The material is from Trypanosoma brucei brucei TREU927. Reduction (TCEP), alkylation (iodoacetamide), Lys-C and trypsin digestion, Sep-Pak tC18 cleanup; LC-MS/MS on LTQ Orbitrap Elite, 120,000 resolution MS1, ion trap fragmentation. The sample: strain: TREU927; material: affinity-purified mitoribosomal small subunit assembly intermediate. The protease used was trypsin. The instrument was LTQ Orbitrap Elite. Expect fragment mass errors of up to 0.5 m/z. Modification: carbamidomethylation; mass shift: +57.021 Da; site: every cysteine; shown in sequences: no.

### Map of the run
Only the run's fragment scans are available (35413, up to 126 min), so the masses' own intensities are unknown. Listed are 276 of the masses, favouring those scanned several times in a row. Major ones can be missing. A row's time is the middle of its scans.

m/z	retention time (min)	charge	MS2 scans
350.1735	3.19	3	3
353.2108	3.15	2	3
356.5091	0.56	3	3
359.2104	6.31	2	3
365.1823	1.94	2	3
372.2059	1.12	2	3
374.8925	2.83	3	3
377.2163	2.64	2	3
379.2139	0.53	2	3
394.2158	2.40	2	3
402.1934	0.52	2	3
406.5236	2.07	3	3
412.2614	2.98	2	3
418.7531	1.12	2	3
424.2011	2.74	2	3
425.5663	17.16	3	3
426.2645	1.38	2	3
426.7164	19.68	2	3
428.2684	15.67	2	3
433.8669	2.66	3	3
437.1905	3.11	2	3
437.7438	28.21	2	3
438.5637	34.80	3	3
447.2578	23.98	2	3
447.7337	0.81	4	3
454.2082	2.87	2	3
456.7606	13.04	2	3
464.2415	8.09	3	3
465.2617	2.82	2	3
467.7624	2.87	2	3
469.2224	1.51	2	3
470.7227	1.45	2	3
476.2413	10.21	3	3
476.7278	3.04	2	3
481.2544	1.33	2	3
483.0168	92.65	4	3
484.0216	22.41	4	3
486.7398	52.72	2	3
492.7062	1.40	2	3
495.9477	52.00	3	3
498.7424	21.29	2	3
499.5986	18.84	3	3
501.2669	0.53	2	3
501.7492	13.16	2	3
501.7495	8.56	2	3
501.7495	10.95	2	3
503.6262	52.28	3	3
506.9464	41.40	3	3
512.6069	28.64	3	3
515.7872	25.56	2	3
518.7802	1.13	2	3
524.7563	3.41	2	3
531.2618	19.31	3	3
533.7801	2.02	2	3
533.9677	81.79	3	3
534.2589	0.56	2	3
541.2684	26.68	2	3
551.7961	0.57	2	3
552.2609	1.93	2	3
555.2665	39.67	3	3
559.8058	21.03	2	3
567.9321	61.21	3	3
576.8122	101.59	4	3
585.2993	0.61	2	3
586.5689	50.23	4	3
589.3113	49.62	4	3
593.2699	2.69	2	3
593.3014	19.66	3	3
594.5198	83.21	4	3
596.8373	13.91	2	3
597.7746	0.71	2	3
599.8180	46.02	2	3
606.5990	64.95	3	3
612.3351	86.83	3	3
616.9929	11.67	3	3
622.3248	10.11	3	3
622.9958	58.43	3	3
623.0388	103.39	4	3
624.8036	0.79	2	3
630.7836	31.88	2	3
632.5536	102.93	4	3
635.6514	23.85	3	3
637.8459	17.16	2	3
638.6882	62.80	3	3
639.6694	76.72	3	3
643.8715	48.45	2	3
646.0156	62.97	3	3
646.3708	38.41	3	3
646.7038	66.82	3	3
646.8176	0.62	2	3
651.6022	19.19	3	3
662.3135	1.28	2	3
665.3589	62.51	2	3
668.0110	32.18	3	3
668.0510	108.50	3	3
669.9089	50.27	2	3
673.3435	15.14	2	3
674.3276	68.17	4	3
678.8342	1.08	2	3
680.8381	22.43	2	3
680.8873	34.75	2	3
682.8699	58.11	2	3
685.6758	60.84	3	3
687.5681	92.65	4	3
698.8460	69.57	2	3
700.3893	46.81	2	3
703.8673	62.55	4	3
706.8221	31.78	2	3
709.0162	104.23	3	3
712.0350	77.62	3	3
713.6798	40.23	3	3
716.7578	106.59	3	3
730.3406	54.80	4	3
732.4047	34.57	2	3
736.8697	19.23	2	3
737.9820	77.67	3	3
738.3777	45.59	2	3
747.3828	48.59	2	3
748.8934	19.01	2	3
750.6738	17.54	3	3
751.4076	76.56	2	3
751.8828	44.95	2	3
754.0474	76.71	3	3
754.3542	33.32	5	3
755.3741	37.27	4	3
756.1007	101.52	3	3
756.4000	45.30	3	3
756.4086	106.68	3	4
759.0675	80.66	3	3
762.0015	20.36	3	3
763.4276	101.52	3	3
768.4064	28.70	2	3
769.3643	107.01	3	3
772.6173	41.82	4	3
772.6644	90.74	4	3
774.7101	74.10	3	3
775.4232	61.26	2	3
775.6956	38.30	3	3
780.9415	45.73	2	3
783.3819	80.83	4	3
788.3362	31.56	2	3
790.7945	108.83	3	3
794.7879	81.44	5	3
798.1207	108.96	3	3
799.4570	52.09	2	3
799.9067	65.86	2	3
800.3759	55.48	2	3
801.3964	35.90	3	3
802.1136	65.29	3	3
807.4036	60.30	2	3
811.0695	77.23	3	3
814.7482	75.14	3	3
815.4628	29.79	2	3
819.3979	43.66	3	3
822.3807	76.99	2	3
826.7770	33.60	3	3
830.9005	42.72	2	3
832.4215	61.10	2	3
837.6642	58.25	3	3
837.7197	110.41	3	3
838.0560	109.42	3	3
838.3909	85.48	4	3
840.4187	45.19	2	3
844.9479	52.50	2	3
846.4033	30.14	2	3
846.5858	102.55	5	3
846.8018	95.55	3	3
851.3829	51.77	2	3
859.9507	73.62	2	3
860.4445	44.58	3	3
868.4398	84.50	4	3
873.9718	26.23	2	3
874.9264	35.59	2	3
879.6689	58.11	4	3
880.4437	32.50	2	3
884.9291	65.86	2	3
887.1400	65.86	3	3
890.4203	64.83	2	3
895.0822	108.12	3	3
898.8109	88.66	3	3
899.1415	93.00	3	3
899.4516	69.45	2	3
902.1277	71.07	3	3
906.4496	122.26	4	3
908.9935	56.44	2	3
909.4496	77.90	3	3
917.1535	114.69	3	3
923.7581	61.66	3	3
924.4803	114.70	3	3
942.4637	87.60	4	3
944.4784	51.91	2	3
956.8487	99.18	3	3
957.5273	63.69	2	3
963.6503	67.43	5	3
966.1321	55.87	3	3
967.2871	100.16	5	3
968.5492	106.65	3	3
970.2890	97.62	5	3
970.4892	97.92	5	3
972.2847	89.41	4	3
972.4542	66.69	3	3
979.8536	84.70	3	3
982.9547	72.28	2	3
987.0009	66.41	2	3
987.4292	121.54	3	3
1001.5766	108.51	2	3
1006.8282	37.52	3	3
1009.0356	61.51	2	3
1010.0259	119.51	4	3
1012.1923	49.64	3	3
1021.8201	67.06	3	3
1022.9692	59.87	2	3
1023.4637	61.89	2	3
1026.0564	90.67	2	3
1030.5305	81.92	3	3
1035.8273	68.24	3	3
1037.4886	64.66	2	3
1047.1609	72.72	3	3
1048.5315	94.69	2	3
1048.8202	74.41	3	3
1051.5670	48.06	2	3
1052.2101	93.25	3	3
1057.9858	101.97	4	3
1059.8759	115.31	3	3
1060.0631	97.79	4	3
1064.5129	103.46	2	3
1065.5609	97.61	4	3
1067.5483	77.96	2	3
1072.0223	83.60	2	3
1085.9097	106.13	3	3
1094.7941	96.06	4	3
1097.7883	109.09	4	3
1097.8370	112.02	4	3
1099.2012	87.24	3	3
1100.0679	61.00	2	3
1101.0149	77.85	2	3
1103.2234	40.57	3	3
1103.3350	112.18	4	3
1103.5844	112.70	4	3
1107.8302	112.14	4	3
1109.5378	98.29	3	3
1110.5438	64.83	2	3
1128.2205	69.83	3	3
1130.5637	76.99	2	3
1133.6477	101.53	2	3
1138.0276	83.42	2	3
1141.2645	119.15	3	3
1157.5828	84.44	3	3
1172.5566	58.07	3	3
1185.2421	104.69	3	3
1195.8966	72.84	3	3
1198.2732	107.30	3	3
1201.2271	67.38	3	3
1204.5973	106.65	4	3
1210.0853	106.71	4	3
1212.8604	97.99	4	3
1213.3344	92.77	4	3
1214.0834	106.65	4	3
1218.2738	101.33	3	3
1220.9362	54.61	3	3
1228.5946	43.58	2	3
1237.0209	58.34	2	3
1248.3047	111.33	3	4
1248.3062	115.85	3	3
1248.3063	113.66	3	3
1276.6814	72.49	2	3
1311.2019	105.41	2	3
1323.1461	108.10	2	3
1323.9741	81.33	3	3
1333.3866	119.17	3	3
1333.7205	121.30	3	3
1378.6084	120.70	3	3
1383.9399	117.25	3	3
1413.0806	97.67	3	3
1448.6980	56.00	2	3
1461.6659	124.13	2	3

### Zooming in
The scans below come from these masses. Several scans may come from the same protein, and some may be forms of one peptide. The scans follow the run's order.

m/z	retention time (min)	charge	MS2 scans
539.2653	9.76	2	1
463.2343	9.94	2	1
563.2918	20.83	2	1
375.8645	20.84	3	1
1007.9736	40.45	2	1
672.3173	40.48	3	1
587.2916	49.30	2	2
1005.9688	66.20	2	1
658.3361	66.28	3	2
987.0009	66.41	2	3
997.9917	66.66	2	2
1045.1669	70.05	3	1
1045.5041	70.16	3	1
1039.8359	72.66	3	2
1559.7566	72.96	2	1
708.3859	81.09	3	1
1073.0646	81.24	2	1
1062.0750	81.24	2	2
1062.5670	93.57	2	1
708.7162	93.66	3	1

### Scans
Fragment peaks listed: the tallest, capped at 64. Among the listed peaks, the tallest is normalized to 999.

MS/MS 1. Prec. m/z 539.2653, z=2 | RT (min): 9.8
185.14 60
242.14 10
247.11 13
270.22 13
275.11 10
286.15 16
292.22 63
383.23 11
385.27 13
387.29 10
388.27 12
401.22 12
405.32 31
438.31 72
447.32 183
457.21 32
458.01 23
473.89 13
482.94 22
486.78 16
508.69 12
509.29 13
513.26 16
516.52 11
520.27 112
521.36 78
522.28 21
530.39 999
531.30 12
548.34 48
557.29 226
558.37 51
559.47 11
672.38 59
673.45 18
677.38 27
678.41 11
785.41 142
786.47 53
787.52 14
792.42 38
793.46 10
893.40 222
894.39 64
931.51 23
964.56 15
Assigned peaks:
y3+ 388.27
y4+ 548.34
y5+ 677.38
y6+ 792.42
y7+ 893.40
y7++ 447.32
y8++ 482.94
b2+ 185.14
b4+ 401.22
b8+ 931.51
y7-H2O++ 438.31
b6-H2O+ 672.38
precursor-H2O++ 530.39
b6-H2O+ 13C 673.45
y5+ 13C 678.41
y6+ 13C 793.46
y7+ 13C 894.39
Proposed sequence: LATDECQLK 99%
Source protein: Large ribosomal subunit protein uL3m (Tb03.5L5.850, Q580R4)

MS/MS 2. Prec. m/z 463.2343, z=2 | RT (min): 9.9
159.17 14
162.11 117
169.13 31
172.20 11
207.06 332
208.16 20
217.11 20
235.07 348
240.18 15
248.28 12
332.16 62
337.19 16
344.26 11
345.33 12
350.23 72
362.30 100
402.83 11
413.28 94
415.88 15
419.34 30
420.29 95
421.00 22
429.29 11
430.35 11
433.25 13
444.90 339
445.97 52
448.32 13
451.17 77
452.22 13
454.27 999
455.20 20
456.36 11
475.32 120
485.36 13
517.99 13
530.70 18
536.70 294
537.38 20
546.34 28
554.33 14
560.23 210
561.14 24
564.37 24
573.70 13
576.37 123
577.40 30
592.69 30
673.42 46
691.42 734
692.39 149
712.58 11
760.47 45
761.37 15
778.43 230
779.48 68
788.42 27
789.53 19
Assigned peaks:
y3+ 362.30
y4+ 475.32
y5+ 576.37
y6+ 691.42
y7+ 778.43
b2+ 235.07
b3+ 350.23
b4+ 451.17
b5+ 564.37
y6-H2O+ 673.42
y7-H2O+ 760.47
b2-H2O+ 217.11
b3-H2O+ 332.16
b5-H2O+ 546.34
a2+ 207.06
precursor-H2O++ 454.27
b4+ 13C 452.22
y5+ 13C 577.40
y6+ 13C 692.39
Proposed sequence: FSDTINTK 99%
Source protein: Large ribosomal subunit protein uL3m (Tb03.5L5.850, Q580R4)

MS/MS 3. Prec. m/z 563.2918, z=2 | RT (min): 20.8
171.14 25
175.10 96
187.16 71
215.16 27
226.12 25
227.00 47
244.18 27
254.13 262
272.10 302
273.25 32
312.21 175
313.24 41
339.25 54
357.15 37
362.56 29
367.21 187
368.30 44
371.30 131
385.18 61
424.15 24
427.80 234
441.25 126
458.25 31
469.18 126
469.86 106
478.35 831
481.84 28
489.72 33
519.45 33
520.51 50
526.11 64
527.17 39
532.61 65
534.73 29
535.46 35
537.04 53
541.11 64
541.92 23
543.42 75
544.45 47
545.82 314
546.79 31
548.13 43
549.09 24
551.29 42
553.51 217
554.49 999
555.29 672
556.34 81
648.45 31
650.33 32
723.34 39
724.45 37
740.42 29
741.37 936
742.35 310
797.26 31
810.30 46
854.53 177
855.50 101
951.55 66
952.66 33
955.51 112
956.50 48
Assigned peaks:
y1+ 175.10
y2+ 312.21
y3+ 441.25
y4+ 555.29
y5+ 741.37
y5++ 371.30
y6+ 854.53
y6++ 427.80
y7+ 955.51
y7++ 478.35
b2+ 171.14
b3+ 272.10
b4+ 385.18
b8+ 951.55
y5-H2O+ 723.34
b3-H2O+ 254.13
b4-H2O+ 367.21
a3+ 244.18
precursor-H2O++ 554.49
b4-H2O+ 13C 368.30
y4+ 13C 556.34
y5+ 13C 742.35
y6+ 13C 855.50
b8+ 13C 952.66
y7+ 13C 956.50
Proposed sequence: GLTLWNEHR 99%
Source protein: Large ribosomal subunit protein uL3m (Tb03.5L5.850, Q580R4)

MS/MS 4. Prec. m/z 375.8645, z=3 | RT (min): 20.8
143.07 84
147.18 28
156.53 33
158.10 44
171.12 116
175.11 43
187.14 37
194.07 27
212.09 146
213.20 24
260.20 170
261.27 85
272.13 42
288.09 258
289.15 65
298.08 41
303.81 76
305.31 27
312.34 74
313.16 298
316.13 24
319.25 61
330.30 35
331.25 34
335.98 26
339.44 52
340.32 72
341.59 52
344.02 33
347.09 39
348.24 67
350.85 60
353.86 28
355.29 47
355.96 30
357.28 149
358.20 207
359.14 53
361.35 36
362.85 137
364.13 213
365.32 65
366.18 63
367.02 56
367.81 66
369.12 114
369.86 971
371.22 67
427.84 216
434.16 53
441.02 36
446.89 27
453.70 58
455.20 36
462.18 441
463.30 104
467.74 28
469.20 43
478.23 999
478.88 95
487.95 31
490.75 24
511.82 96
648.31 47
Same neutral mass as scan 3, in a different charge state and at about the same time. Recurring here: that scan's b2+, b3+, y1+, y6++ and y7++.
Assigned peaks:
y1+ 175.11
y6++ 427.84
y7++ 478.23
b2+ 171.12
b3+ 272.13
a2+ 143.07
precursor-H2O+++ 369.86
Proposed sequence: GLTLWNEHR 95%
Source protein: Large ribosomal subunit protein uL3m (Tb03.5L5.850, Q580R4)

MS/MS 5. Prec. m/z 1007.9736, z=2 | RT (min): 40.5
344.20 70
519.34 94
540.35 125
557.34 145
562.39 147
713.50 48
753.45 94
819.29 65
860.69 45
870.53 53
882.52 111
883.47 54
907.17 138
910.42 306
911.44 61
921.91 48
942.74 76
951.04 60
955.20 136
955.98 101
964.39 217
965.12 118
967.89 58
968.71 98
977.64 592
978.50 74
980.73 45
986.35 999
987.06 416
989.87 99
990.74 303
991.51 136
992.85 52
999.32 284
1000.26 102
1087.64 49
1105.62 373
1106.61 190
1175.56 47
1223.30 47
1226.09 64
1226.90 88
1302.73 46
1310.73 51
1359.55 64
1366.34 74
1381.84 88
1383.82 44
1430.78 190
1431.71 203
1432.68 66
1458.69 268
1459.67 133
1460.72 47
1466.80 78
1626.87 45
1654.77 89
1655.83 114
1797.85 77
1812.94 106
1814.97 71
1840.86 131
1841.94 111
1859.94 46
Assigned peaks:
y4+ 557.34
y6+ 713.50
y9+ 1105.62
y17+ 1812.94
y17++ 907.17
y18++ 942.74
b10+ 910.42
b13+ 1302.73
b14+ 1359.55
b15+ 1458.69
b17+ 1654.77
b18+ 1840.86
y2-NH3+ 344.20
y4-NH3+ 540.35
y9-H2O+ 1087.64
y11-NH3+ 1310.73
a17+ 1626.87
precursor-H2O++ 999.32
b10+ 13C 911.44
y9+ 13C 1106.61
b15+ 13C 1459.67
b17+ 13C 1655.83
b18+ 13C 1841.94
Proposed sequence: MAGQTGAAAETYQGVPVWR and a sodium ion in place of a proton (+21.982 Da), position not fixed by the fragments 40%
Source protein: Large ribosomal subunit protein uL3m (Tb03.5L5.850, Q580R4), if the peptide is right

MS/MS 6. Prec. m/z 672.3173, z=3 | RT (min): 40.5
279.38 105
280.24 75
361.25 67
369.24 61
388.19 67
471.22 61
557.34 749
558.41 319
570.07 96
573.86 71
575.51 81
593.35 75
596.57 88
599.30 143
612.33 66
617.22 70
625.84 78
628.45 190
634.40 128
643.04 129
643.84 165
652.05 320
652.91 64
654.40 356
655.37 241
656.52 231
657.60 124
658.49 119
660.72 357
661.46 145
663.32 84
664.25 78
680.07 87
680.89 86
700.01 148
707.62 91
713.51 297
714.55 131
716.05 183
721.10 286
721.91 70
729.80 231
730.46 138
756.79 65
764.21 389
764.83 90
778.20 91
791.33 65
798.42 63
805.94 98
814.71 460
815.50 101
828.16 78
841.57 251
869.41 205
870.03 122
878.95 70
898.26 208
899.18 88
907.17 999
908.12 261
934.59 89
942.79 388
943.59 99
Assigned peaks:
y2+ 361.25
y4+ 557.34
y4++ 279.38
y6+ 713.51
y7+ 841.57
y12++ 700.01
y14++ 764.21
y15++ 814.71
y17++ 907.17
y18++ 942.79
b4+ 388.19
b7+ 617.22
b13++ 652.05
b17++ 828.16
b5-H2O+ 471.22
b7-H2O+ 599.30
b13-H2O++ 643.04
b15-H2O++ 721.10
y4+ 13C 558.41
y6+ 13C 714.55
Proposed sequence: MAGQTGAAAETYQGVPVWR plus a sodium ion in place of a proton (+21.982 Da), site not determined 90%
Source protein: Large ribosomal subunit protein uL3m (Tb03.5L5.850, Q580R4)

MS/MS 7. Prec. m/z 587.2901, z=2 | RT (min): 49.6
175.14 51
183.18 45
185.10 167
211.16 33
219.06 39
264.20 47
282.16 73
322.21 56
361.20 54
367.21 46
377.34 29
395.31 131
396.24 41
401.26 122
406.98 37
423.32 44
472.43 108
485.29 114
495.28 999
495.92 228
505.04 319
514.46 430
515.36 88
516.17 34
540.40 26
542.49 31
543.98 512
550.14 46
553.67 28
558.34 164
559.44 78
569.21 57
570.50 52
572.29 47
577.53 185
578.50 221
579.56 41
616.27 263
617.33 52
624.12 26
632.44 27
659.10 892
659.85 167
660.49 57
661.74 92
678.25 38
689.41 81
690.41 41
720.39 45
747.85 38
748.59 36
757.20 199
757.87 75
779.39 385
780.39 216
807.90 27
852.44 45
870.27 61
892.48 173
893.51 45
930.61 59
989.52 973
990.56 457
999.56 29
Assigned peaks:
y1+ 175.14
y2+ 322.21
y3+ 485.29
y4+ 616.27
y5+ 779.39
y6+ 892.48
y7+ 989.52
y7++ 495.28
y8++ 543.98
b2+ 185.10
b3+ 282.16
b4+ 395.31
b5+ 558.34
b6+ 689.41
b7+ 852.44
b8+ 999.56
b3-H2O+ 264.20
b4-H2O+ 377.34
b5-H2O+ 540.40
precursor-H2O++ 578.50
b4+ 13C 396.24
b5+ 13C 559.44
y4+ 13C 617.33
b6+ 13C 690.41
y5+ 13C 780.39
y6+ 13C 893.51
y7+ 13C 990.56
Proposed sequence: SPPLYMYFR 99%
Source protein: Large ribosomal subunit protein uL3m (Tb03.5L5.850, Q580R4)

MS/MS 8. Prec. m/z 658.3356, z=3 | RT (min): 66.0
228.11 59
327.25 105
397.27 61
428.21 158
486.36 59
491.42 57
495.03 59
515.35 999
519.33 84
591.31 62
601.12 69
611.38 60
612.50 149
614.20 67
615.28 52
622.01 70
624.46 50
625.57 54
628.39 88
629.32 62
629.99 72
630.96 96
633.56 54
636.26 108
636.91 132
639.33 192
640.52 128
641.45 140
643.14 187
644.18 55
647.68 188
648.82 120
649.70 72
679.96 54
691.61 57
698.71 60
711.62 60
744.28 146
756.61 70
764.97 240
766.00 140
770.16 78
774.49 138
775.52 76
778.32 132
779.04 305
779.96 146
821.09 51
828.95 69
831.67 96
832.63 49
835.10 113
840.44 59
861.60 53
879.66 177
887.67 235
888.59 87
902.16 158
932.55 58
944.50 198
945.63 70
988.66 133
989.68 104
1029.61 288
Assigned peaks:
y5+ 591.31
y8+ 932.55
y9+ 1029.61
y9++ 515.35
y13++ 744.28
y16++ 902.16
b5+ 486.36
b9+ 944.50
b9+ 13C 945.63
Proposed sequence: GLPAFPTFIPPEDEDLSK 90%
Source protein: Large ribosomal subunit protein uL3m (Tb03.5L5.850, Q580R4)

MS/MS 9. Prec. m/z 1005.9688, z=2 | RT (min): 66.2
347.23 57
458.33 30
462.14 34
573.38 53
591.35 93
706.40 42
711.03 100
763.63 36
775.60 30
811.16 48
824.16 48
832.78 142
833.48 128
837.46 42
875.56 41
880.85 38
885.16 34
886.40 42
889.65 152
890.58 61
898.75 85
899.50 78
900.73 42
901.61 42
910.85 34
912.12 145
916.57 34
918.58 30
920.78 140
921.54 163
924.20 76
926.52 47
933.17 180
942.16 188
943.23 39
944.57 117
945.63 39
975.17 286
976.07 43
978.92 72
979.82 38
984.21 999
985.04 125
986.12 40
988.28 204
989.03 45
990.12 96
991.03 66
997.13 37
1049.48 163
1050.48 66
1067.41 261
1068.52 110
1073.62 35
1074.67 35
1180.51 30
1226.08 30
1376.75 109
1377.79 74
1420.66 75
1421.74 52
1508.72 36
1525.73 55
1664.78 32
Assigned peaks:
y3+ 347.23
y4+ 462.14
y5+ 591.35
y6+ 706.40
y9+ 1067.41
y10+ 1180.51
y13+ 1525.73
y13++ 763.63
y16++ 920.78
b9+ 944.57
b13+ 1420.66
b15+ 1664.78
y5-H2O+ 573.38
y9-H2O+ 1049.48
y13-NH3+ 1508.72
y16-H2O++ 912.12
b9-H2O+ 926.52
a5+ 458.33
a9+ 916.57
precursor-H2O++ 997.13
b9+ 13C 945.63
y9+ 13C 1068.52
b13+ 13C 1421.74
Proposed sequence: GLPAFPTFIPPEDEDLSK plus a calcium ion in place of two protons (+37.947 Da), site not determined 40%
Source protein: Large ribosomal subunit protein uL3m (Tb03.5L5.850, Q580R4), if the peptide is right

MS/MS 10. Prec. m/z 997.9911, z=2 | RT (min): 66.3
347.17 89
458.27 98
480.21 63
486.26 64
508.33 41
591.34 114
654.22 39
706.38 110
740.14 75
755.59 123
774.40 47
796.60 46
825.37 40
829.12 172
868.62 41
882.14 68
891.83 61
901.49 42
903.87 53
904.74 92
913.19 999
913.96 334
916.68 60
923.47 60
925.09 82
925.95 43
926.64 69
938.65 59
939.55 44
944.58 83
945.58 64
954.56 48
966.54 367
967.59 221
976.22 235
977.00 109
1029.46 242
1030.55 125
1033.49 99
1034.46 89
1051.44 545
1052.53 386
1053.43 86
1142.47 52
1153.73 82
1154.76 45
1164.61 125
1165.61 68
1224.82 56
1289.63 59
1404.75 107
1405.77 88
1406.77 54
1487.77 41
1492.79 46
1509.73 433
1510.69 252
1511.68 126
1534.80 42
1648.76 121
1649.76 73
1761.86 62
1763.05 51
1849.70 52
Relative to scan 8, this peptide measures about 21.98 Da heavier. Recurring here: scan 8's b5+, b9+ and y5+. Shifted by that mass, divided by the ion's charge: scan 8's y8+ to 954.56, y9+ to 1051.44, y13++ to 755.59, y16++ to 913.19.
Assigned peaks:
y3+ 347.17
y5+ 591.34
y6+ 706.38
y8+ 954.56
y9+ 1051.44
y10+ 1164.61
y13+ 1509.73
y13++ 755.59
y14++ 829.12
y16++ 913.19
b5+ 486.26
b9+ 944.58
b12+ 1289.63
b13+ 1404.75
b15+ 1648.76
b16+ 1761.86
y9-H2O+ 1033.49
y13-NH3+ 1492.79
b9-H2O+ 926.64
a5+ 458.27
b9+ 13C 945.58
y9+ 13C 1052.53
y10+ 13C 1165.61
b13+ 13C 1405.77
y13+ 13C 1510.69
b15+ 13C 1649.76
b16+ 13C 1763.05
Proposed sequence: GLPAFPTFIPPEDEDLSK with a sodium ion in place of a proton (+21.982 Da) (unlocalised) 90%
Source protein: Large ribosomal subunit protein uL3m (Tb03.5L5.850, Q580R4)

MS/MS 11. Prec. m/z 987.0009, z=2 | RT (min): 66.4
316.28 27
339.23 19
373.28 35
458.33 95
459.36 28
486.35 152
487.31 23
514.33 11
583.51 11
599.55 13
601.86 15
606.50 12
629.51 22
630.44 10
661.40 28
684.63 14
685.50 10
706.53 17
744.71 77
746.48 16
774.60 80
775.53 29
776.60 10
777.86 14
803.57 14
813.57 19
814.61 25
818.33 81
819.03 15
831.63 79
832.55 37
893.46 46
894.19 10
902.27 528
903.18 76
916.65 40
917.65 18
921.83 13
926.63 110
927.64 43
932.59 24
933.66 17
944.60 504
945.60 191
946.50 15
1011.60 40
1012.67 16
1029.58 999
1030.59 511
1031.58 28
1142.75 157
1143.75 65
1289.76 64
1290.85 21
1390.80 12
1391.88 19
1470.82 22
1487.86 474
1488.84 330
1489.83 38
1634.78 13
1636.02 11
The same neutral mass as scan 8, in a different charge state and at about the same time. Recurring here: scan 8's b5+, b9+, y8+, y9+, y13++ and y16++.
Assigned peaks:
y8+ 932.59
y9+ 1029.58
y10+ 1142.75
y11+ 1289.76
y13+ 1487.86
y13++ 744.71
y16++ 902.27
b5+ 486.35
b8+ 831.63
b9+ 944.60
y9-H2O+ 1011.60
y13-NH3+ 1470.82
b8-H2O+ 813.57
b9-H2O+ 926.63
a5+ 458.33
a9+ 916.65
y14++ or y7-NH3+ 818.33
b5+ 13C 487.31
b8+ 13C 832.55
y8+ 13C 933.66
b9+ 13C 945.60
y9-H2O+ 13C 1012.67
y9+ 13C 1030.59
y10+ 13C 1143.75
y11+ 13C 1290.85
y13+ 13C 1488.84
Proposed sequence: GLPAFPTFIPPEDEDLSK 99%
Source protein: Large ribosomal subunit protein uL3m (Tb03.5L5.850, Q580R4)

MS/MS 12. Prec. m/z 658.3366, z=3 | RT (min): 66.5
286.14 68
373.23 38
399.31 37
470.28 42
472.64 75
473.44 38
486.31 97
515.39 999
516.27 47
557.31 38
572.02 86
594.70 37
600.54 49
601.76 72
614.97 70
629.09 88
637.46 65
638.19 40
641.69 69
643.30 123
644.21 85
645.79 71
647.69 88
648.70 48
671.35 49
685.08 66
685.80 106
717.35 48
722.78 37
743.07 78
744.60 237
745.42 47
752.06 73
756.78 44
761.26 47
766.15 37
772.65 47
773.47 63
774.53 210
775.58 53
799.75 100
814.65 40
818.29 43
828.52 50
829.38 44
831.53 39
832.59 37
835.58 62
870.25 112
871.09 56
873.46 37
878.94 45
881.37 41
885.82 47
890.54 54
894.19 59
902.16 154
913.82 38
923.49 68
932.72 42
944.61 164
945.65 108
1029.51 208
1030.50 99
Same neutral mass as scan 11, at another charge and at about the same time. Recurring here: scan 11's b5+, b8+, b9+, y9+, y13++ and y16++.
Assigned peaks:
y9+ 1029.51
y9++ 515.39
y10++ 572.02
y13++ 744.60
y16++ 902.16
b5+ 486.31
b8+ 831.53
b9+ 944.61
b16++ 870.25
b9+ 13C 945.65
y9+ 13C 1030.50
Proposed sequence: GLPAFPTFIPPEDEDLSK 90%
Source protein: Large ribosomal subunit protein uL3m (Tb03.5L5.850, Q580R4)

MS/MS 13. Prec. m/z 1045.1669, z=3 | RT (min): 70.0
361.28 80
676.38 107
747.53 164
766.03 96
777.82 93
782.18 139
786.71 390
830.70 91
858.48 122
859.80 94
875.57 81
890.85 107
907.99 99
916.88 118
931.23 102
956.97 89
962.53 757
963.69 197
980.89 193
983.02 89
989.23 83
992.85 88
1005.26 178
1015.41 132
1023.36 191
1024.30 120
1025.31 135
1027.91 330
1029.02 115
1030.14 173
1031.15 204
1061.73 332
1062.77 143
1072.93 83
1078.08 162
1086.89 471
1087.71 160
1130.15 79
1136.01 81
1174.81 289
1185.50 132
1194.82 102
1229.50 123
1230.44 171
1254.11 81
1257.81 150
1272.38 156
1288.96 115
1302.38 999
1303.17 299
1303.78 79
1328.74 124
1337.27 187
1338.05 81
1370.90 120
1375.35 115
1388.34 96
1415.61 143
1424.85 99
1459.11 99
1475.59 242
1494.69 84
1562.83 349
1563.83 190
Assigned peaks:
y6+ 676.38
y7+ 747.53
y8+ 875.57
y9+ 962.53
y10+ 1061.73
y11+ 1174.81
y12+ 1302.38
y15++ 786.71
y22++ 1288.96
y25++ 1475.59
b8+ 1015.41
b11+ 1415.61
b12+ 1562.83
b12++ 782.18
b13++ 830.70
b15++ 916.88
b16++ 980.89
b18++ 1086.89
b19++ 1130.15
b25++ 1459.11
b26++ 1494.69
y8-NH3+ 858.48
y22+++ or y16++ 859.80
y9+ 13C 963.69
y10+ 13C 1062.77
b12+ 13C 1563.83
Proposed sequence: SPPLYM[Oxidation]YFRDEFPATQLVSQADVEDAK 99%
Source protein: Large ribosomal subunit protein uL3m (Tb03.5L5.850, Q580R4)

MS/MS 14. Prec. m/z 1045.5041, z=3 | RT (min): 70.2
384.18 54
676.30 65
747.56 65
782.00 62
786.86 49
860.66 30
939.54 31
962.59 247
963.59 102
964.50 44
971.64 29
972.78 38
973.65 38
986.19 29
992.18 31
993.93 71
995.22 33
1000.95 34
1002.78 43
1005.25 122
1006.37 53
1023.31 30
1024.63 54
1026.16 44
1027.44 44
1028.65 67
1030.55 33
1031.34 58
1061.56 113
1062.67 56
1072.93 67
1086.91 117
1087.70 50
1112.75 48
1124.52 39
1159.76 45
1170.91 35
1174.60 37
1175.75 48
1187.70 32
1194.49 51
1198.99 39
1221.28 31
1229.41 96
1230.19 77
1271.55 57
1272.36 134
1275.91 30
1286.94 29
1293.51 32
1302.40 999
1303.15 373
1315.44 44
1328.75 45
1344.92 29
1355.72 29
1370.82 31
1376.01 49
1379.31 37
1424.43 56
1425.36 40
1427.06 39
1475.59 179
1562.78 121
Assigned peaks:
y6+ 676.30
y7+ 747.56
y9+ 962.59
y10+ 1061.56
y11+ 1174.60
y15++ 786.86
y16++ 860.66
y23++ 1370.82
b12+ 1562.78
b18++ 1086.91
y14+ or y25++ 1475.59
y9+ 13C 963.59
y10+ 13C 1062.67
Proposed sequence: SPPLYM[Oxidation]YFRDEFPATQ[Deamidated]LVSQADVEDAK 50% or SPPLYM[Oxidation]YFRDEFPATQLVSQADVEDAK selected as M+1 35%
Source protein: Large ribosomal subunit protein uL3m (Tb03.5L5.850, Q580R4)

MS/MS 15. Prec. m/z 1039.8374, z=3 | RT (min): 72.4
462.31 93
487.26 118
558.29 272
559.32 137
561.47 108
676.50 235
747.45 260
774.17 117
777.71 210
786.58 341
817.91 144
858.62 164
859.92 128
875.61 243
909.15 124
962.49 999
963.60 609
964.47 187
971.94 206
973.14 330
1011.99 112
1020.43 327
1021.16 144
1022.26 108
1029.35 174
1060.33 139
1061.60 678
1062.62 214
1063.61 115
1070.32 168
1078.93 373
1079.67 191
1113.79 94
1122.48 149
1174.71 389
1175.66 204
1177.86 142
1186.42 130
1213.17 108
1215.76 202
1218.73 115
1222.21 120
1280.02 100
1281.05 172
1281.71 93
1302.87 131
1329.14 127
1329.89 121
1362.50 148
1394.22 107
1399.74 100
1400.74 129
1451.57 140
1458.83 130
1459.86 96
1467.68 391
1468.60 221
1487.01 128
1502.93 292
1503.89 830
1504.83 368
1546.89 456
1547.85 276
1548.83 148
Relative to scan 13, this peptide measures about 15.99 Da lighter. The peaks in common include scan 13's y6+, y7+, y8+, y9+, y10+, y11+, y12+ and y15++. Moved by the same mass, divided by the ion's charge: scan 13's b11+ to 1399.74, b12+ to 1546.89, b12++ to 774.17, b18++ to 1078.93, b19++ to 1122.48.
Assigned peaks:
y4+ 462.31
y5+ 561.47
y6+ 676.50
y7+ 747.45
y8+ 875.61
y9+ 962.49
y10+ 1061.60
y11+ 1174.71
y12+ 1302.87
y15++ 786.58
y16++ 859.92
y19++ 1060.33
y22++ 1281.05
y23++ 1362.50
y25++ 1467.68
b5+ 558.29
b11+ 1399.74
b12+ 1546.89
b12++ 774.17
b17++ 1029.35
b18++ 1078.93
b19++ 1122.48
b20++ 1186.42
b23++ 1329.14
y9+ 13C 963.60
y10+ 13C 1062.62
y11+ 13C 1175.66
b12+ 13C 1547.85
Proposed sequence: SPPLYMYFRDEFPATQLVSQADVEDAK 99%
Source protein: Large ribosomal subunit protein uL3m (Tb03.5L5.850, Q580R4)

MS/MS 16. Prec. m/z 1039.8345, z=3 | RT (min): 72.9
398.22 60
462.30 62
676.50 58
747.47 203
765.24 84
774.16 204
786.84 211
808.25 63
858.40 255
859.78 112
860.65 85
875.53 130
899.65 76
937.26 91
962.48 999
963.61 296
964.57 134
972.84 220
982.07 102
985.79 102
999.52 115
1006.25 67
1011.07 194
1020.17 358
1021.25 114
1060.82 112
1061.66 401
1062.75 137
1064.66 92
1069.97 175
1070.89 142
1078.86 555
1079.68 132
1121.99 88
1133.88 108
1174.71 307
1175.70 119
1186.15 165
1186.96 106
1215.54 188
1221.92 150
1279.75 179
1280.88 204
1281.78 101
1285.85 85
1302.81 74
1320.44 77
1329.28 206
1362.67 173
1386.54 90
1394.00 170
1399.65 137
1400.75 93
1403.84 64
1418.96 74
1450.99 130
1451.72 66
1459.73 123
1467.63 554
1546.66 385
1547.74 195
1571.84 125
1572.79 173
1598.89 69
The same precursor as scan 15. Recurring here: scan 15's y8+, y9+, y10+, y11+, y12+, y15++, y22++ and y25++.
Assigned peaks:
y4+ 462.30
y6+ 676.50
y7+ 747.47
y8+ 875.53
y9+ 962.48
y10+ 1061.66
y11+ 1174.71
y12+ 1302.81
y13+ 1403.84
y15+ 1571.84
y15++ 786.84
y18++ 982.07
y20++ 1133.88
y21++ 1215.54
y22++ 1280.88
y24++ 1418.96
y25++ 1467.63
y26+++ 1011.07
b8+ 999.52
b11+ 1399.65
b12+ 1546.66
b12++ 774.16
b18++ 1078.86
b19++ 1121.99
b20++ 1186.15
b21++ 1221.92
b25++ 1450.99
b15-H2O++ 899.65
b17-H2O++ 1020.17
b14++ or y8-NH3+ 858.40
y9+ 13C 963.61
y10+ 13C 1062.75
y11+ 13C 1175.70
b11+ 13C 1400.75
b12+ 13C 1547.74
Proposed sequence: SPPLYMYFRDEFPATQLVSQADVEDAK 99%
Source protein: Large ribosomal subunit protein uL3m (Tb03.5L5.850, Q580R4)

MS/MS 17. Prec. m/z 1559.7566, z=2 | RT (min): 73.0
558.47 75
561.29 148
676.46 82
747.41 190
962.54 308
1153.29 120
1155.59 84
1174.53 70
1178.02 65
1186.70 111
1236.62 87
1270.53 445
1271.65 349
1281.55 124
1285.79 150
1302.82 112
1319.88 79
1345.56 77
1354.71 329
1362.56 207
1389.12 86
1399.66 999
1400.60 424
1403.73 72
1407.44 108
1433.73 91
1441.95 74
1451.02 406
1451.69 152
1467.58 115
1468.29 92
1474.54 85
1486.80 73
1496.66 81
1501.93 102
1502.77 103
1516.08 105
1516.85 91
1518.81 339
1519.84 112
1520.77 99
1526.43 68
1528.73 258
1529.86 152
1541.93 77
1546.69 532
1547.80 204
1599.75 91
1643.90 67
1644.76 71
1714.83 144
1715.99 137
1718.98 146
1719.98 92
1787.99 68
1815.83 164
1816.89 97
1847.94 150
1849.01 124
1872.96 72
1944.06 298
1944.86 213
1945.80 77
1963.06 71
Assigned peaks:
y5+ 561.29
y6+ 676.46
y7+ 747.41
y9+ 962.54
y11+ 1174.53
y12+ 1302.82
y13+ 1403.73
y16+ 1718.98
y17+ 1847.94
y18+ 1963.06
y25++ 1467.58
y26++ 1516.08
b5+ 558.47
b9+ 1155.59
b10+ 1270.53
b11+ 1399.66
b12+ 1546.69
b13+ 1643.90
b14+ 1714.83
b15+ 1815.83
b16+ 1944.06
b25++ 1451.02
b12-H2O+ 1528.73
a12+ 1518.81
a15+ 1787.99
b10+ 13C 1271.65
b11+ 13C 1400.60
b12-H2O+ 13C 1529.86
b12+ 13C 1547.80
b13+ 13C 1644.76
b14+ 13C 1715.99
y16+ 13C 1719.98
b15+ 13C 1816.89
y17+ 13C 1849.01
b16+ 13C 1944.86
Proposed sequence: SPPLYMYFRDEFPATQLVSQADVEDAK selected as M+1 99%
Source protein: Large ribosomal subunit protein uL3m (Tb03.5L5.850, Q580R4)

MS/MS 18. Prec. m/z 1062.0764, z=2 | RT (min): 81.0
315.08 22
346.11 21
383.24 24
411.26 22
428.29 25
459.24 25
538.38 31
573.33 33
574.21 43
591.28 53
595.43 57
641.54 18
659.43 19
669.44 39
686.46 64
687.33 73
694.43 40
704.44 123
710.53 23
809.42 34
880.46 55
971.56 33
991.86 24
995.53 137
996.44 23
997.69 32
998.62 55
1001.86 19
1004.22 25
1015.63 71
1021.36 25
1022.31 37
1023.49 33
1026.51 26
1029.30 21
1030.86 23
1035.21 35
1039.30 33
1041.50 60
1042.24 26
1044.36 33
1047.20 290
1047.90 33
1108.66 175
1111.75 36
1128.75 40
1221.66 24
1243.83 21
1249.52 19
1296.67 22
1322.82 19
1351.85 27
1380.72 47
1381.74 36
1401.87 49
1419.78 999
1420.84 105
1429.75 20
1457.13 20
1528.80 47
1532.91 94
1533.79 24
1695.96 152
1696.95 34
Assigned peaks:
y4+ 538.38
y5+ 595.43
y6+ 694.43
y7+ 809.42
y8+ 880.46
y9+ 995.53
y10+ 1108.66
y11+ 1221.66
y12+ 1322.82
y13+ 1419.78
y13++ 710.53
y14+ 1532.91
y15+ 1695.96
b3+ 315.08
b4+ 428.29
b5+ 591.28
b6+ 704.44
b9+ 1015.63
b10+ 1128.75
b11+ 1243.83
b13+ 1429.75
b14+ 1528.80
b4-NH3+ 411.26
b5-H2O+ 573.33
b5-NH3+ 574.21
b6-H2O+ 686.46
b6-NH3+ 687.33
b9-H2O+ 997.69
b9-NH3+ 998.62
b10-NH3+ 1111.75
b12-H2O+ 1296.67
y9+ 13C 996.44
y13+ 13C 1420.84
y14+ 13C 1533.79
y15+ 13C 1696.95
Proposed sequence: NSLIYLPTLLDADVGTYVR 99%
Source protein: Large ribosomal subunit protein uL3m (Tb03.5L5.850, Q580R4)

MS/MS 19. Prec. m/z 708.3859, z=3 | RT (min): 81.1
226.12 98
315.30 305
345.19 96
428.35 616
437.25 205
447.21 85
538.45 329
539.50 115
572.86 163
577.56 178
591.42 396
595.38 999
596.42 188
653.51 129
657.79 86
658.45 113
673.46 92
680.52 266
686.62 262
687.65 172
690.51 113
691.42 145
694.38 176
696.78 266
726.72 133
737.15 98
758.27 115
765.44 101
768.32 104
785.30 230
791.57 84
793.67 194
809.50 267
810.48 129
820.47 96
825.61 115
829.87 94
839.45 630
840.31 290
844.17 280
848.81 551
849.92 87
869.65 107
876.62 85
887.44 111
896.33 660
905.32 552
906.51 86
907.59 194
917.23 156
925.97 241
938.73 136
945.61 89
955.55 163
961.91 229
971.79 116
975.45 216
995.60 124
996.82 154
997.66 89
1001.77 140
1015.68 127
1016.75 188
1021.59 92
The same neutral mass as scan 18, at another charge and at about the same time. Recurring here: scan 18's b4+, b5+, b9+, y4+, y5+, y6+, y7+ and y9+.
Assigned peaks:
y3+ 437.25
y4+ 538.45
y5+ 595.38
y6+ 694.38
y7+ 809.50
y9+ 995.60
y15++ 848.81
y16++ 905.32
y17++ 961.91
b3+ 315.30
b4+ 428.35
b5+ 591.42
b9+ 1015.68
b15++ 793.67
b16++ 844.17
y4+ 13C 539.50
y5+ 13C 596.42
y7+ 13C 810.48
Proposed sequence: NSLIYLPTLLDADVGTYVR 99%
Source protein: Large ribosomal subunit protein uL3m (Tb03.5L5.850, Q580R4)

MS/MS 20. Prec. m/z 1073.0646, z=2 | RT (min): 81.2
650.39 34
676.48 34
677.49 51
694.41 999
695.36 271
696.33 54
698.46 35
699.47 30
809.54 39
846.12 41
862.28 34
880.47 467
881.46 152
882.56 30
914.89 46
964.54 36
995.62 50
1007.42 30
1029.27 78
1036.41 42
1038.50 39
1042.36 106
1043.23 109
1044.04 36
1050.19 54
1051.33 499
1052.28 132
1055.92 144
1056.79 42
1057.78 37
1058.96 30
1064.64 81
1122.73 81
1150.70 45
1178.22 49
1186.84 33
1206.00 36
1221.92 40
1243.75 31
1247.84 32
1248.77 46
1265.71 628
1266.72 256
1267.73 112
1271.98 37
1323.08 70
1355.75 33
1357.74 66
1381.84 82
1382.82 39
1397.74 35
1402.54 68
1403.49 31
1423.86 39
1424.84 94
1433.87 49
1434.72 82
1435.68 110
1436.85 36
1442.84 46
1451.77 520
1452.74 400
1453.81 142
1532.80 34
Assigned peaks: nothing assigned
Proposed sequence: not identified

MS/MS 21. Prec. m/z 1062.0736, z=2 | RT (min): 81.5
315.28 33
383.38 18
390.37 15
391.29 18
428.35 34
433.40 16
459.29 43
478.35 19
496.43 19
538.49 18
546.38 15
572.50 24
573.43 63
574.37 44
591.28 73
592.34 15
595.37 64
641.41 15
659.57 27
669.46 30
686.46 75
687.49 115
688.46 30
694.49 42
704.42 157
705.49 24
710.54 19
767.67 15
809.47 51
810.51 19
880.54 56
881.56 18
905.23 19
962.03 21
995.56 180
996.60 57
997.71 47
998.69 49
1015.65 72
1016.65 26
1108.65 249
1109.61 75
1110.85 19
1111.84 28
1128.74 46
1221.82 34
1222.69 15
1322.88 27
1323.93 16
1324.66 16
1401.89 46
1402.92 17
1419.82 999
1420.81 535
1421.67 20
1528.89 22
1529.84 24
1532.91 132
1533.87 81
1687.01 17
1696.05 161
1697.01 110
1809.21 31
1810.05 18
The same neutral mass as scan 19, in a different charge state and at about the same time. Shared peaks include scan 19's b3+, b4+, b5+, b9+, y5+, y6+, y7+ and y9+.
Assigned peaks:
y5+ 595.37
y6+ 694.49
y7+ 809.47
y8+ 880.54
y9+ 995.56
y10+ 1108.65
y11+ 1221.82
y12+ 1322.88
y13+ 1419.82
y14+ 1532.91
y15+ 1696.05
b3+ 315.28
b4+ 428.35
b5+ 591.28
b6+ 704.42
b9+ 1015.65
b10+ 1128.74
b14+ 1528.89
b16+ 1687.01
b5-H2O+ 573.43
b6-H2O+ 686.46
b6-NH3+ 687.49
b9-NH3+ 998.69
b10-NH3+ 1111.84
b5+ 13C 592.34
b6-NH3+ 13C 688.46
b6+ 13C 705.49
y7+ 13C 810.51
y8+ 13C 881.56
y9+ 13C 996.60
b9+ 13C 1016.65
y10+ 13C 1109.61
y11+ 13C 1222.69
y12+ 13C 1323.93
y13+ 13C 1420.81
b14+ 13C 1529.84
y14+ 13C 1533.87
y15+ 13C 1697.01
Proposed sequence: NSLIYLPTLLDADVGTYVR 99%
Source protein: Large ribosomal subunit protein uL3m (Tb03.5L5.850, Q580R4)

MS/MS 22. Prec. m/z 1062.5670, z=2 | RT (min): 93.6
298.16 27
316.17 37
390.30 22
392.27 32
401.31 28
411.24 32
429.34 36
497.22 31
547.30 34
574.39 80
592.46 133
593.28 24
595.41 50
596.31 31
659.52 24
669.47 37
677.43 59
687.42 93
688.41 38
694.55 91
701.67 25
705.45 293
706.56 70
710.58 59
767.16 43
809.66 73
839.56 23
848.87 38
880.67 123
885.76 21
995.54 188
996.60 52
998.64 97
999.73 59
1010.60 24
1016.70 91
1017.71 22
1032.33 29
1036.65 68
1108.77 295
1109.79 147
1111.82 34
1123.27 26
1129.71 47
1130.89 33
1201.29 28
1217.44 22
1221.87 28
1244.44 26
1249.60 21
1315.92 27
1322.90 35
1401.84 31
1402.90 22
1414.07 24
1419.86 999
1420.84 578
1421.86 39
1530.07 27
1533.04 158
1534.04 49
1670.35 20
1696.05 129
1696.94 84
Relative to scan 18, this peptide measures about 0.98 Da heavier. The peaks in common include that scan's y9+, y10+, y11+, y12+, y13+, y13++, y14+ and y15+.
Assigned peaks:
y5+ 595.41
y6+ 694.55
y7+ 809.66
y8+ 880.67
y9+ 995.54
y10+ 1108.77
y11+ 1221.87
y12+ 1322.90
y13+ 1419.86
y13++ 710.58
y14+ 1533.04
y14++ 767.16
y15+ 1696.05
b3+ 316.17
b4+ 429.34
b5+ 592.46
b6+ 705.45
b9+ 1016.70
b10+ 1129.71
b12+ 1315.92
b14+ 1530.07
y13-H2O+ 1401.84
b3-H2O+ 298.16
b4-H2O+ 411.24
b5-H2O+ 574.39
b6-H2O+ 687.42
b8-H2O+ 885.76
b9-H2O+ 998.64
b10-H2O+ 1111.82
a4+ 401.31
b5+ 13C 593.28
b6+ 13C 706.56
y9+ 13C 996.60
b9+ 13C 1017.71
y10+ 13C 1109.79
b10+ 13C 1130.89
y13+ 13C 1420.84
y14+ 13C 1534.04
y15+ 13C 1696.94
Proposed sequence: N[Deamidated]SLIYLPTLLDADVGTYVR 95%
Source protein: Large ribosomal subunit protein uL3m (Tb03.5L5.850, Q580R4)

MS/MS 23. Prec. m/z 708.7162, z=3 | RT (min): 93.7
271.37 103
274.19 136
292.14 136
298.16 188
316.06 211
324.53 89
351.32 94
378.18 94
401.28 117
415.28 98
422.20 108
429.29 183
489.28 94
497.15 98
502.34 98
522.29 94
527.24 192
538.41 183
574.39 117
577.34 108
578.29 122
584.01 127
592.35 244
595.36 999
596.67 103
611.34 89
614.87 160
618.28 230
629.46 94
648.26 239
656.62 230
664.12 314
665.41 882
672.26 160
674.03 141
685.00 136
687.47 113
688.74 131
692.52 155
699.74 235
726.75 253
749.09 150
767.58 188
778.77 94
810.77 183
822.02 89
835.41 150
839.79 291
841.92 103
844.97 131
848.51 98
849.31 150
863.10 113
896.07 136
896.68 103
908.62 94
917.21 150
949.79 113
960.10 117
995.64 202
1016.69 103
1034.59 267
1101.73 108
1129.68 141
Same neutral mass as scan 22, at another charge and at about the same time. Recurring here: that scan's b4+, b5+, b9+, b10+ and y5+.
Assigned peaks:
y2+ 274.19
y4+ 538.41
y5+ 595.36
y11++ 611.34
y15++ 848.51
b4+ 429.29
b5+ 592.35
b9+ 1016.69
b10+ 1129.68
y5-H2O+ 577.34
y5-NH3+ 578.29
b17-H2O++ 917.21
a4+ 401.28
b3-H2O+ or y5++ 298.16
Proposed sequence: N[Deamidated]SLIYLPTLLDADVGTYVR 95%
Source protein: Large ribosomal subunit protein uL3m (Tb03.5L5.850, Q580R4)

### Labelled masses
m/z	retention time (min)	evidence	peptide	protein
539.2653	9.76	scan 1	LATDECQLK	Tb03.5L5.850
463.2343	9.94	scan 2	FSDTINTK	Tb03.5L5.850
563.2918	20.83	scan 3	GLTLWNEHR	Tb03.5L5.850
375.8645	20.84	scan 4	GLTLWNEHR	Tb03.5L5.850
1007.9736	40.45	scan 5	MAGQTGAAAETYQGVPVWR with a sodium ion in place of a proton (+21.982 Da) (unlocalised) (only a guess)	Tb03.5L5.850, if the peptide is right
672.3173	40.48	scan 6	MAGQTGAAAETYQGVPVWR plus a sodium ion in place of a proton (+21.982 Da), site not determined	Tb03.5L5.850
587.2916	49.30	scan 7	SPPLYMYFR	Tb03.5L5.850
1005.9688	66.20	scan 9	GLPAFPTFIPPEDEDLSK, carrying a calcium ion in place of two protons (+37.947 Da) at an undetermined site (only a guess)	Tb03.5L5.850, if the peptide is right
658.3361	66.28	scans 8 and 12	GLPAFPTFIPPEDEDLSK	Tb03.5L5.850
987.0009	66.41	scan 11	GLPAFPTFIPPEDEDLSK	Tb03.5L5.850
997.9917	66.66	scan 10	GLPAFPTFIPPEDEDLSK plus a sodium ion in place of a proton (+21.982 Da), site not determined	Tb03.5L5.850
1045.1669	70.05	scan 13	SPPLYM[Oxidation]YFRDEFPATQLVSQADVEDAK	Tb03.5L5.850
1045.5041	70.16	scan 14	SPPLYM[Oxidation]YFRDEFPATQ[Deamidated]LVSQADVEDAK (uncertain)	Tb03.5L5.850
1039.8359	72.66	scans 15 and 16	SPPLYMYFRDEFPATQLVSQADVEDAK	Tb03.5L5.850
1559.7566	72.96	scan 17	SPPLYMYFRDEFPATQLVSQADVEDAK selected as M+1	Tb03.5L5.850
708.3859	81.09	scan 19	NSLIYLPTLLDADVGTYVR	Tb03.5L5.850
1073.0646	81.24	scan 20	unassigned	-
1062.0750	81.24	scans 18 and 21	NSLIYLPTLLDADVGTYVR	Tb03.5L5.850
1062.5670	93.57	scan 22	N[Deamidated]SLIYLPTLLDADVGTYVR	Tb03.5L5.850
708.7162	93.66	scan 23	N[Deamidated]SLIYLPTLLDADVGTYVR	Tb03.5L5.850

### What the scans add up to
- Scans 1, 2, 3, 4, 6, 7, 8, 10, 11, 12, 13, 14, 15, 16, 17, 18, 19, 21, 22 and 23: 8 peptides of Large ribosomal subunit protein uL3m (Tb03.5L5.850, Q580R4). These scans cover residues 297-315 and 320-409 of its 473 residues. Scans 5 and 9 may belong here too.